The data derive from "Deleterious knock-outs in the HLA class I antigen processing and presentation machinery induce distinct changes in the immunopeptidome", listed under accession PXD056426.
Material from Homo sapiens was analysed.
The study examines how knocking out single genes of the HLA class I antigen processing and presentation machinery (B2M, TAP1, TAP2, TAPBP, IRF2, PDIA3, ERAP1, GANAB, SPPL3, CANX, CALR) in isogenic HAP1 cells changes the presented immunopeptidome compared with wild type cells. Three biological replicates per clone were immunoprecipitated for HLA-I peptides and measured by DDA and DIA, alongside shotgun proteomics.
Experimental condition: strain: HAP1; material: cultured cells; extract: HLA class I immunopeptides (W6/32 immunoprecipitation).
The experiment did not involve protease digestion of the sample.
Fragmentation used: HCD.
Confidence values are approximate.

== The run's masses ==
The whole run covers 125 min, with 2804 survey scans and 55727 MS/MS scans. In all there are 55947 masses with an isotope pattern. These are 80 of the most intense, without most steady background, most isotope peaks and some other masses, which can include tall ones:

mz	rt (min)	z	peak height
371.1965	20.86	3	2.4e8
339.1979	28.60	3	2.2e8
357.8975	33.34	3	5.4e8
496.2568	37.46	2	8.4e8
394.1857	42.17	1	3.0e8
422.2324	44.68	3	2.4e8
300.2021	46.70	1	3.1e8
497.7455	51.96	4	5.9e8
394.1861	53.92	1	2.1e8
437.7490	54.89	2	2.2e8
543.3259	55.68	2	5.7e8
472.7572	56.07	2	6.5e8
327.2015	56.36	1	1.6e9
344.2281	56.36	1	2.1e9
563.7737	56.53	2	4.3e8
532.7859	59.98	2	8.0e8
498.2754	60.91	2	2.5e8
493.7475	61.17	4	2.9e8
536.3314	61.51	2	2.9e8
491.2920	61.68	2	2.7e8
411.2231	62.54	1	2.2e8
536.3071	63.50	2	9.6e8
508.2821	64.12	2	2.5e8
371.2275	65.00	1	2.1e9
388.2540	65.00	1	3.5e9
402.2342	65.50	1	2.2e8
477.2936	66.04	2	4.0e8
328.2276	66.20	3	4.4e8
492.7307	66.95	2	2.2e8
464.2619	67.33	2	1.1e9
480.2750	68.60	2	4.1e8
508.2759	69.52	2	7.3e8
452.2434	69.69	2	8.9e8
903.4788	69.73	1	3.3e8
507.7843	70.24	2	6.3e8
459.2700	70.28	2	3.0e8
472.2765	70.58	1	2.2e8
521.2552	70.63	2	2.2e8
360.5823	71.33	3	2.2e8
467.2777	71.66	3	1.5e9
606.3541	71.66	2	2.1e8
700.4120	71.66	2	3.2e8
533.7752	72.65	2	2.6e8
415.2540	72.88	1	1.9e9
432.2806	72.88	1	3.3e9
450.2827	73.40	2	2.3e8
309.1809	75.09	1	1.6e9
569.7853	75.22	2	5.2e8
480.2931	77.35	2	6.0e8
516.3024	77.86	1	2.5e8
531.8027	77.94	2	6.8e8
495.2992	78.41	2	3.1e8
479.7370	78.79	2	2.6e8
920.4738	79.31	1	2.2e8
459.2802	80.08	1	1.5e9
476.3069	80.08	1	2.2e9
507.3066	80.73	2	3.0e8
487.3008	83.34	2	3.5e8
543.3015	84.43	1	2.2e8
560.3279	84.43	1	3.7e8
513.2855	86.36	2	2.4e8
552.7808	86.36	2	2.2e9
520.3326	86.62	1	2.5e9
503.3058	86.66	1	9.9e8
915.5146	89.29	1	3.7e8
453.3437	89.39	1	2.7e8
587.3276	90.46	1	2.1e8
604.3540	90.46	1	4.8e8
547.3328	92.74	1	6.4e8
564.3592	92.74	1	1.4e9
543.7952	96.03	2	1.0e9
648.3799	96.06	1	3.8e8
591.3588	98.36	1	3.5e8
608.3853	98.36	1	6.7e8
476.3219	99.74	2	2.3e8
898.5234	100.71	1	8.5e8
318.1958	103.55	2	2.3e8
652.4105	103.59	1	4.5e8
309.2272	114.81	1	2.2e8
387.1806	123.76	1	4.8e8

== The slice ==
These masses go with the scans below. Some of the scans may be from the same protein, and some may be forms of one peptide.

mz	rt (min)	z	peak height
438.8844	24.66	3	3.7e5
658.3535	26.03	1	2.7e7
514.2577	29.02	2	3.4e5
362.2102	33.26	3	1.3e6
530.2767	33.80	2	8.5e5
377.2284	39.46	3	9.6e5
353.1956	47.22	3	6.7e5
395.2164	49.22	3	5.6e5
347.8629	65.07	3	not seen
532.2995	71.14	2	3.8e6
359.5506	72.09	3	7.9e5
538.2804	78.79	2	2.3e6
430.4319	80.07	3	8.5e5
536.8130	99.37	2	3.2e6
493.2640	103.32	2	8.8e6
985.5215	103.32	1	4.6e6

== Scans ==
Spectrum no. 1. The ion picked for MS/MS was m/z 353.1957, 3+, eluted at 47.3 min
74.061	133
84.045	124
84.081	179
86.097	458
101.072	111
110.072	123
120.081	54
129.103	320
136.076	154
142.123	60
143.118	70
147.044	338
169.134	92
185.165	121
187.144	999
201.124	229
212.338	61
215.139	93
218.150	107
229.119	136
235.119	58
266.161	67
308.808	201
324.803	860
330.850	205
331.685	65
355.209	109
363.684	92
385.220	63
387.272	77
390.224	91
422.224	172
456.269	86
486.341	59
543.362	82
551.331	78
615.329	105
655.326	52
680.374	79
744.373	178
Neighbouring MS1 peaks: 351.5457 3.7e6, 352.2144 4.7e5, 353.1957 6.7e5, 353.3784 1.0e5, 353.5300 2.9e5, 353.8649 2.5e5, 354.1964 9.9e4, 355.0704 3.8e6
What each peak is:
* 74.061 = a1
* 84.045 = immonium E-H2O
* 84.081 = immonium K-NH3
* 86.097 = immonium L/I
* 110.072 = immonium H
* 187.144 = a2
* 201.124 = y2-NH3
* 215.139 = b2
* 218.150 = y2
* 229.119 = internal VE
* 266.161 = internal HK
* 355.209 = y3
* 363.684 = y6-H2O^2
* 390.224 = y7-CH4SO^2
* 422.224 = y7^2
* 551.331 = y5-CH4SO
* 615.329 = y5
* 680.374 = y6-CH4SO
* 744.373 = y6
Ranked matches:
1) TIVEM(ox)LHKA 0.99
Source protein: Mitotic checkpoint serine/threonine-protein kinase BUB1 beta (BUB1B, O60566)

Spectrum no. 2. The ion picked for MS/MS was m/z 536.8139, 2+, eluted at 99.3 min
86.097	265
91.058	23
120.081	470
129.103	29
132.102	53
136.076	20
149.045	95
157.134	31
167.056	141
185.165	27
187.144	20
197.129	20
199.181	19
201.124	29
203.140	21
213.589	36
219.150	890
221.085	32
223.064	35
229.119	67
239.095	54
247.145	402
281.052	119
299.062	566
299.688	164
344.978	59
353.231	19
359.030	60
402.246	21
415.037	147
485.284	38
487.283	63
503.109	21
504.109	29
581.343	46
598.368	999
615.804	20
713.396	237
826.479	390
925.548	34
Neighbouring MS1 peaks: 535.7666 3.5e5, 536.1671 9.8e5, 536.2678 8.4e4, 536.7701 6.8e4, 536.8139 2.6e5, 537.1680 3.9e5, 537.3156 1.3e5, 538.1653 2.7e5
What each peak is:
* 86.097 = immonium L/I
* 120.081 = immonium F
* 132.102 = y1
* 197.129 = internal PV
* 219.150 = a2
* 229.119 = y2-NH3
* 247.145 = b2
* 299.688 = y5^2
* 353.231 = internal PVR
* 402.246 = y3
* 581.343 = y5-NH3
* 598.368 = y5
* 713.396 = y6
* 826.479 = y7
* 925.548 = y8
Ranked matches:
1) FVIDPVRNL 0.99
Source protein: Epiplakin (EPPK1, P58107)

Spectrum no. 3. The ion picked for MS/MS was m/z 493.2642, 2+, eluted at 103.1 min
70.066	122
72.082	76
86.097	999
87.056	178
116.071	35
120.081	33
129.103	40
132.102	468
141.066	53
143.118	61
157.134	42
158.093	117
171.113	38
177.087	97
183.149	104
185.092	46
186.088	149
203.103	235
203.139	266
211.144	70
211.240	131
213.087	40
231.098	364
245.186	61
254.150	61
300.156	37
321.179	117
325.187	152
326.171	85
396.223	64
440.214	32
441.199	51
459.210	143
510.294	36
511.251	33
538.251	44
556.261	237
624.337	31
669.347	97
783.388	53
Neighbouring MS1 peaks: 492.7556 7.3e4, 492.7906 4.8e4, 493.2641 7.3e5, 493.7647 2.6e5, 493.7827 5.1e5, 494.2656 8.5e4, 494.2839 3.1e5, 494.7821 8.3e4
What each peak is:
* 70.066 = immonium P
* 86.097 = immonium L/I
* 87.056 = immonium N
* 132.102 = y1
* 158.093 = internal NA-CO
* 183.149 = internal PI-CO
* 186.088 = internal NA
* 203.103 = a2
* 203.139 = y2
* 211.144 = internal PI
* 213.087 = b2-H2O
* 231.098 = b2
* 300.156 = y3-NH3
* 325.187 = internal PIN
* 326.171 = b3-H2O
* 396.223 = internal PINA
* 440.214 = internal DPIN
* 441.199 = b4-H2O
* 459.210 = b4
* 510.294 = y5-NH3
* 538.251 = b5-H2O
* 556.261 = b5
* 624.337 = y6-H2O
* 669.347 = b6
* 783.388 = b7
Ranked matches:
1) TEIDPINAL 0.99
Source protein: Adenosylhomocysteinase (AHCY, P23526)

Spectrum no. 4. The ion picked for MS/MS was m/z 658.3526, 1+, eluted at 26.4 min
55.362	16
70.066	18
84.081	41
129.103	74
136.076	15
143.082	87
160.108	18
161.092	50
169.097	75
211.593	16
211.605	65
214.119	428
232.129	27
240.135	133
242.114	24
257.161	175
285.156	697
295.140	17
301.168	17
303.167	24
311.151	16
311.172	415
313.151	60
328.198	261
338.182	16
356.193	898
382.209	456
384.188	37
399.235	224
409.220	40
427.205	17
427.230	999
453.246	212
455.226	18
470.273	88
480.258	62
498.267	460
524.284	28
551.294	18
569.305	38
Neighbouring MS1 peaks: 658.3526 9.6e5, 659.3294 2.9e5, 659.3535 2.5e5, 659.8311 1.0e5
What each peak is:
* 143.082 = b2
* 161.092 = y2
* 214.119 = b3
* 232.129 = y3
* 257.161 = a4
* 285.156 = b4
* 303.167 = y4
* 328.198 = a5
* 338.182 = b5-H2O
* 356.193 = b5
* 399.235 = a6
* 409.220 = b6-H2O
* 427.230 = b6
* 470.273 = a7
* 480.258 = b7-H2O
* 498.267 = b7
* 551.294 = b8-H2O
* 569.305 = b8
Ranked matches:
1) AAAAAAAAA 0.80
2) NVAAAAAA 0.15
Source protein: Epiplakin (EPPK1, P58107) (or a close relative), if the peptide is right

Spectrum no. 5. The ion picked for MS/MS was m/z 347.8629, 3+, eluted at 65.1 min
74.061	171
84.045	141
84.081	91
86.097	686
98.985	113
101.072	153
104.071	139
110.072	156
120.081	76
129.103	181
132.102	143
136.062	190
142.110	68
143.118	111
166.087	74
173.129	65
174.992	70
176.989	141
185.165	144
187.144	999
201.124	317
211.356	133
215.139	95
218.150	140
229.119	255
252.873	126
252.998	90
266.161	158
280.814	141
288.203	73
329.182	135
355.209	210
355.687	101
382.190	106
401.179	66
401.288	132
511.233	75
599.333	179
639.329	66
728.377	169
Against scan 1, this peptide measures about 16.00 Da lighter. Recurring here: that scan's b2, y2 and y3. Shifted by that mass: that scan's y5 to 599.333, y6 to 728.377.
What each peak is:
* 74.061 = a1
* 84.045 = immonium E-H2O
* 84.081 = immonium K-NH3
* 86.097 = immonium L/I
* 110.072 = immonium H
* 187.144 = a2
* 201.124 = y2-NH3
* 215.139 = b2
* 218.150 = y2
* 229.119 = internal VE
* 266.161 = internal HK
* 355.209 = y3
* 355.687 = y6-H2O^2
* 382.190 = internal MLH
* 511.233 = internal EMLH
* 599.333 = y5
* 728.377 = y6
Ranked matches:
1) TIVEMLHKA 0.99
Source protein: Mitotic checkpoint serine/threonine-protein kinase BUB1 beta (BUB1B, O60566)

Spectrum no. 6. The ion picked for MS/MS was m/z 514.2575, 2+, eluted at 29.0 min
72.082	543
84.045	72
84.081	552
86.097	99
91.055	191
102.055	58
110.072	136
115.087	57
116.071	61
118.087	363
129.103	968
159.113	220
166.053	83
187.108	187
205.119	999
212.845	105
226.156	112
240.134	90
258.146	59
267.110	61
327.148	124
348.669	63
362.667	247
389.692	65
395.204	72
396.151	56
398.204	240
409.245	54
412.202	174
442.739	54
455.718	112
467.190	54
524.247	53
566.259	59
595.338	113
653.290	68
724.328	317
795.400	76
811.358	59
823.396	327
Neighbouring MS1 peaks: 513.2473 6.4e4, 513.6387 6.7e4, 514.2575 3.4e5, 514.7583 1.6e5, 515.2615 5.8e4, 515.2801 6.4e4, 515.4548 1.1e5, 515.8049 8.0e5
What each peak is:
* 72.082 = immonium V
* 84.045 = immonium E-H2O
* 84.081 = immonium K-NH3
* 102.055 = immonium E
* 110.072 = immonium H
* 118.087 = y1
* 187.108 = y2-H2O
* 205.119 = y2
* 240.134 = b2-H2O
* 258.146 = b2
* 267.110 = internal EH
* 327.148 = b5^2
* 362.667 = b6^2
* 395.204 = b3
* 396.151 = internal EHE
* 412.202 = b7^2
* 455.718 = b8^2
* 467.190 = internal HEEA
* 524.247 = b4
* 653.290 = b5
* 724.328 = b6
* 795.400 = a7
* 823.396 = b7
Ranked matches:
1) KEHEEAVSV 0.99
Source protein: S-methyl-5'-thioadenosine phosphorylase (MTAP, Q13126)

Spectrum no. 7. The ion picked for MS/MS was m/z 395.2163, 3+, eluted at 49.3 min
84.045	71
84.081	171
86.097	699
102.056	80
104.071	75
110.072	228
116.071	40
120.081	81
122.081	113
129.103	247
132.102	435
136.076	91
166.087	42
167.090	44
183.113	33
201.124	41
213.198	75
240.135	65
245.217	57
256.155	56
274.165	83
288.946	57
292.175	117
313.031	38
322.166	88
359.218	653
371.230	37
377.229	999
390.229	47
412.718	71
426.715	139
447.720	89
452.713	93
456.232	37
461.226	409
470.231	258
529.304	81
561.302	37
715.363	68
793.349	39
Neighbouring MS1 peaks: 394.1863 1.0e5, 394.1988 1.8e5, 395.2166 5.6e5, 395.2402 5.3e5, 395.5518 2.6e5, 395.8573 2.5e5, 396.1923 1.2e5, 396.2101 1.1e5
What each peak is:
* 84.045 = immonium E-H2O
* 84.081 = immonium K-NH3
* 86.097 = immonium L/I
* 102.056 = immonium E
* 110.072 = immonium H
* 132.102 = y1
* 240.135 = b2-H2O
* 371.230 = b3
* 426.715 = b7^2
* 461.226 = b8-H2O^2
* 470.231 = b8^2
* 715.363 = b6
Ranked matches:
1) KELESQHSIL 0.99
Source protein: GRIP and coiled-coil domain-containing protein 2 (GCC2, Q8IWJ2)

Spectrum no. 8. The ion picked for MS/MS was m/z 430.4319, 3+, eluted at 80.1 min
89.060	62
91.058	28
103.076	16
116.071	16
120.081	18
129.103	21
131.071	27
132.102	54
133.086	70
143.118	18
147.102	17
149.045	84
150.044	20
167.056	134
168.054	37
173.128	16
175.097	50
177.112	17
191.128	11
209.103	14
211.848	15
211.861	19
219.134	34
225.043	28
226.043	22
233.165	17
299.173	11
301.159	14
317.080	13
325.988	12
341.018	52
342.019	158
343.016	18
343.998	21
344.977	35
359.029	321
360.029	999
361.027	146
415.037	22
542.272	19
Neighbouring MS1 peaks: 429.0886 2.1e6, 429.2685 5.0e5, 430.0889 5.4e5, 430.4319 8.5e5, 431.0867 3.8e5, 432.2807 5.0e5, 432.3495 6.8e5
What each peak is: none
Ranked matches: none found

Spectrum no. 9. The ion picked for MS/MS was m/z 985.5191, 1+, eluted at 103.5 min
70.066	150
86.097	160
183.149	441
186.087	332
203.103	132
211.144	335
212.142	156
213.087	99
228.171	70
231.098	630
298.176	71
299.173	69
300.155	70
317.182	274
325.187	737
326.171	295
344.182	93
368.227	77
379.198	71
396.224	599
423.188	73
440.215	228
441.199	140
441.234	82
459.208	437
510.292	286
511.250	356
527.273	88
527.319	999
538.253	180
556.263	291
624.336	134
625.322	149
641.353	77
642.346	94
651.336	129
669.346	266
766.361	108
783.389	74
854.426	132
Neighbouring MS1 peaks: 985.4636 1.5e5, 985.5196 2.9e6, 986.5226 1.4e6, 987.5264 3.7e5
The same neutral mass as scan 3, in a different charge state and at about the same time. The peaks in common include scan 3's b2, b4, b5, b6 and b7.
What each peak is:
* 70.066 = immonium P
* 86.097 = immonium L/I
* 183.149 = internal PI-CO
* 186.087 = internal NA
* 203.103 = a2
* 211.144 = internal PI
* 213.087 = internal DP
* 231.098 = b2
* 299.173 = y3-H2O
* 317.182 = y3
* 325.187 = internal PIN
* 326.171 = internal IDP
* 344.182 = b3
* 396.224 = internal PINA
* 440.215 = internal DPIN
* 441.199 = b4-H2O
* 459.208 = b4
* 510.292 = y5-NH3
* 527.319 = y5
* 538.253 = b5-H2O
* 556.263 = b5
* 624.336 = y6-H2O
* 625.322 = y6-NH3
* 641.353 = a6
* 642.346 = y6
* 651.336 = b6-H2O
* 669.346 = b6
* 766.361 = b7-NH3
* 783.389 = b7
* 854.426 = b8
Ranked matches:
1) TEIDPINAL 0.99
Source protein: Adenosylhomocysteinase (AHCY, P23526)

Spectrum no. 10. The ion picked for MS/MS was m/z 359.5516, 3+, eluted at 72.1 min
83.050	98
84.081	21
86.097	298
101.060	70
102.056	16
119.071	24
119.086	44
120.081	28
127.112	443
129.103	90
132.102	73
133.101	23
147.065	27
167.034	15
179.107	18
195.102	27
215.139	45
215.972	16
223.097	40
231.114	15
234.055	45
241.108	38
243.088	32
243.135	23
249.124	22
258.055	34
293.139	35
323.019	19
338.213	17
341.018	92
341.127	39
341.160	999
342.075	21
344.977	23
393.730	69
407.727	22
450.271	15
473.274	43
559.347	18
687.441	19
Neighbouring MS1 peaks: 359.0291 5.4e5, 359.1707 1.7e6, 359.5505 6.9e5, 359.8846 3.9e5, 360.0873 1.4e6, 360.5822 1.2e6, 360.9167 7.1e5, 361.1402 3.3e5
What each peak is:
* 84.081 = immonium K-NH3
* 86.097 = immonium L/I
* 102.056 = immonium E
* 120.081 = immonium F
* 132.102 = y1
* 215.139 = a2
* 243.135 = b2
* 407.727 = b7-H2O^2
* 473.274 = b8^2
* 559.347 = y5
* 687.441 = y6
Ranked matches:
1) LEFKGKEIL 0.95
Source protein: Protein FAM184A (FAM184A, Q8NB25)

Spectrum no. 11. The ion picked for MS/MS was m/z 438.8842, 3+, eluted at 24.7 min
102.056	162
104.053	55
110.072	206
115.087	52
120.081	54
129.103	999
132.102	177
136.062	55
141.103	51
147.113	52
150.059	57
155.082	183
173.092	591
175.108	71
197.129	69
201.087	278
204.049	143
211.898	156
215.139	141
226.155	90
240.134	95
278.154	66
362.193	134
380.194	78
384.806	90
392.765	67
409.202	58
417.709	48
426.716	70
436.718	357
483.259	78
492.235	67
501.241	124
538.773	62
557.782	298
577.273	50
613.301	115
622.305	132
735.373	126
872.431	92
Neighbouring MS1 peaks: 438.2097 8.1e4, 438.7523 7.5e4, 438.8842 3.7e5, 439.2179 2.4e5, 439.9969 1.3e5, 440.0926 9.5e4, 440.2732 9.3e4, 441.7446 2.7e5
What each peak is:
* 102.056 = immonium E
* 104.053 = immonium M
* 110.072 = immonium H
* 150.059 = y1
* 173.092 = a2
* 201.087 = b2
* 278.154 = y2
* 380.194 = internal IEH
* 436.718 = y7^2
* 492.235 = y8-H2O^2
* 501.241 = y8^2
* 557.782 = y9^2
* 613.301 = y10-H2O^2
* 622.305 = y10^2
* 735.373 = y6
* 872.431 = y7
Ranked matches:
1) AEIEHAEKEKM 0.99
Source protein: T-complex protein 1 subunit beta (CCT2, P78371)

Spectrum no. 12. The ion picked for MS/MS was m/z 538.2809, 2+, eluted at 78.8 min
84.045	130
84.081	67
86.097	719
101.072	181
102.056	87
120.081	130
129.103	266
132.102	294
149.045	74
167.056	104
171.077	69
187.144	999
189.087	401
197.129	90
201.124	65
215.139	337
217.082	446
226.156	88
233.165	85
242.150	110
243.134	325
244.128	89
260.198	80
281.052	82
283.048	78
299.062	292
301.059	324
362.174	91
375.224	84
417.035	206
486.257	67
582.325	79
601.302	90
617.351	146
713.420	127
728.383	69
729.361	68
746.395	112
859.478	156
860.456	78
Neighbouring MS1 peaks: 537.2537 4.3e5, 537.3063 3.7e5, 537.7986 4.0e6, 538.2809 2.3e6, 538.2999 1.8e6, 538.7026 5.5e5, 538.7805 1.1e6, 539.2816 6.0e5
What each peak is:
* 84.045 = immonium E-H2O
* 84.081 = immonium K-NH3
* 86.097 = immonium L/I
* 102.056 = immonium E
* 132.102 = y1
* 189.087 = a2
* 217.082 = b2
* 260.198 = y2
* 375.224 = y3
* 486.257 = y4-H2O
* 617.351 = y5
* 728.383 = y6-H2O
* 729.361 = y6-NH3
* 746.395 = y6
* 859.478 = y7
Ranked matches:
1) SELELEDKL 0.99
Source protein: DNA polymerase epsilon subunit 2 (POLE2, P56282)

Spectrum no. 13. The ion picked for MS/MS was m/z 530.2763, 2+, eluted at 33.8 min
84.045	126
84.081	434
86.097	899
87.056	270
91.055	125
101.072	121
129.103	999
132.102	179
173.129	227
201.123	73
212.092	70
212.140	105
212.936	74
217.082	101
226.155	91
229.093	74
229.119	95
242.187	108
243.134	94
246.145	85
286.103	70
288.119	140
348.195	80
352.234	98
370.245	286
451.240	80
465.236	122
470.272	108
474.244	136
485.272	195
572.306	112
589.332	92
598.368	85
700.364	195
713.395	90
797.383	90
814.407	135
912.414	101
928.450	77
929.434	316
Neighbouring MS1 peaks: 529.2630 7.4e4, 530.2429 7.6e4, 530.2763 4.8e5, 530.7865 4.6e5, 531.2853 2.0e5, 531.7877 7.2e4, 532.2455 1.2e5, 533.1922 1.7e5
What each peak is:
* 84.045 = immonium Q-NH3
* 84.081 = immonium K-NH3
* 86.097 = immonium L/I
* 87.056 = immonium N
* 101.072 = immonium Q
* 132.102 = y1
* 229.119 = y2-NH3
* 242.187 = b2
* 246.145 = y2
* 352.234 = b3-H2O
* 370.245 = b3
* 485.272 = b4
* 572.306 = b5
* 700.364 = b6
* 797.383 = b7-NH3
* 814.407 = b7
* 928.450 = b8
Ranked matches:
1) KLQDSQNNL 0.99
Source protein: GRIP and coiled-coil domain-containing protein 2 (GCC2, Q8IWJ2)

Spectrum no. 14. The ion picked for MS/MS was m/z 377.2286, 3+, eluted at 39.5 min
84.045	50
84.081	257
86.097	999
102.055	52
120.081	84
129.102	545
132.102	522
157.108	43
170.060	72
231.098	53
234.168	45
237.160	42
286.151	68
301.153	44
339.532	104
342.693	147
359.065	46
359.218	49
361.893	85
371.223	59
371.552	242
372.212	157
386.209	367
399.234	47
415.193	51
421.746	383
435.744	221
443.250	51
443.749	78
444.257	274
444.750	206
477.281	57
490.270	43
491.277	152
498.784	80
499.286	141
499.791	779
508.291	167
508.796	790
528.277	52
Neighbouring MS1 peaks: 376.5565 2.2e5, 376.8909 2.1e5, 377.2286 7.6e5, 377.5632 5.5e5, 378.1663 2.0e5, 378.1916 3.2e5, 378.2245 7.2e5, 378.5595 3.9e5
What each peak is:
* 84.045 = immonium E-H2O
* 84.081 = immonium K-NH3
* 86.097 = immonium L/I
* 102.055 = immonium E
* 132.102 = y1
* 286.151 = b2
* 342.693 = b5^2
* 371.223 = p-H2O^3
* 371.552 = p-NH3^3
* 386.209 = b6^2
* 399.234 = b3
* 435.744 = b7^2
* 491.277 = b8-NH3^2
* 499.791 = b8^2
* 528.277 = b4
Ranked matches:
1) RELERSVKL 0.99
Source protein: Atrophin-1 (ATN1, P54259)

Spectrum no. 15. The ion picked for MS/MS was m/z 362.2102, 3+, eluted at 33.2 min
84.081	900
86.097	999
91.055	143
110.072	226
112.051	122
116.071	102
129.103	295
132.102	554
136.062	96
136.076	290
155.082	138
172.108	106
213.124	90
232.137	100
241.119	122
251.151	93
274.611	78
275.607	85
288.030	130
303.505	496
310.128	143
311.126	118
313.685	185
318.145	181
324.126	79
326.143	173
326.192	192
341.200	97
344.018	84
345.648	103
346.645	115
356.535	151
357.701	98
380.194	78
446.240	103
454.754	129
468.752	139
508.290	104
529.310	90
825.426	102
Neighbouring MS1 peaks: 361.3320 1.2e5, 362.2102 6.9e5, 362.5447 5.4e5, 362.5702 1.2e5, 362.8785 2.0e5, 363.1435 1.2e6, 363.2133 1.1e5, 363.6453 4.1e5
What each peak is:
* 84.081 = immonium K-NH3
* 86.097 = immonium L/I
* 110.072 = immonium H
* 132.102 = y1
* 136.076 = immonium Y
* 241.119 = b2-NH3
* 318.145 = internal PGY
* 356.535 = p-NH3^3
* 357.701 = y6^2
* 380.194 = internal EIH
* 446.240 = internal KPGY
* 468.752 = b8-NH3^2
* 508.290 = b4
Ranked matches:
1) KEIHKPGYL 0.90
Source protein: Radixin (RDX, P35241)

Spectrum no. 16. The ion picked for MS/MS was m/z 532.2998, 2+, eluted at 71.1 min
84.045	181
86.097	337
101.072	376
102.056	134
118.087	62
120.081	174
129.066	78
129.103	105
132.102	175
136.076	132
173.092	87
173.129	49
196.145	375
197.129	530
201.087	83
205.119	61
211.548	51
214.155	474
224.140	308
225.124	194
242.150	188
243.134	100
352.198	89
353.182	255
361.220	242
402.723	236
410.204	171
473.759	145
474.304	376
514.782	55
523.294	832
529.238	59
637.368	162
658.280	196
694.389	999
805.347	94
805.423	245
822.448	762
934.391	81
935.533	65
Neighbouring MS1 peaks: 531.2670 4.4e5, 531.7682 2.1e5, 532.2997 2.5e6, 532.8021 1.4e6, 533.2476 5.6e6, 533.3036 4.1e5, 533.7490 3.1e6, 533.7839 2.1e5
What each peak is:
* 84.045 = immonium Q-NH3
* 86.097 = immonium L/I
* 101.072 = a1
* 118.087 = y1
* 136.076 = immonium Y
* 205.119 = y2
* 214.155 = a2
* 224.140 = b2-H2O
* 225.124 = b2-NH3
* 242.150 = b2
* 352.198 = b3-H2O
* 353.182 = b3-NH3
* 361.220 = y3
* 402.723 = y7-H2O^2
* 410.204 = b4-NH3
* 473.759 = b8^2
* 474.304 = y4
* 523.294 = p-H2O^2
* 637.368 = y5
* 694.389 = y6
* 805.423 = y7-NH3
* 822.448 = y7
* 935.533 = y8
Ranked matches:
1) QLQGYLRSV 0.99
Source protein: Large ribosomal subunit protein eL6 (RPL6, Q02878)
Likely also present: REAGDEFEL (2+, m/z 533.25): y1 132.102, b5 529.238, b6 658.280, b7 805.347, b8 934.391

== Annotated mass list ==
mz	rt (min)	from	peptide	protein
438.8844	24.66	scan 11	AEIEHAEKEKM	CCT2
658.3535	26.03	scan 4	AAAAAAAAA (uncertain)	EPPK1 (or a close relative), if the peptide is right
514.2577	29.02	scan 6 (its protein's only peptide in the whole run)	KEHEEAVSV	MTAP (rests on one peptide)
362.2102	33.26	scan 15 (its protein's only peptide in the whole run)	KEIHKPGYL	RDX (rests on one peptide)
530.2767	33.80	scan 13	KLQDSQNNL	GCC2
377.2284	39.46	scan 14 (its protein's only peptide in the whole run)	RELERSVKL	ATN1 (rests on one peptide)
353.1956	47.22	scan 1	TIVEM(ox)LHKA	BUB1B
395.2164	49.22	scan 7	KELESQHSIL	GCC2
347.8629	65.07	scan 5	TIVEMLHKA	BUB1B
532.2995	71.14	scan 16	QLQGYLRSV	RPL6
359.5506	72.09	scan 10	LEFKGKEIL	FAM184A
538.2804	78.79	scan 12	SELELEDKL	POLE2
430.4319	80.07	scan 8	no label	-
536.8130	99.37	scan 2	FVIDPVRNL	EPPK1
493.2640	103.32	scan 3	TEIDPINAL	AHCY
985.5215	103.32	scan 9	TEIDPINAL	AHCY

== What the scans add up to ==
- Scans 7 and 13: 2 peptides of GRIP and coiled-coil domain-containing protein 2 (GCC2, Q8IWJ2). These scans cover residues 342-351 and 1364-1372 of its 1684 residues.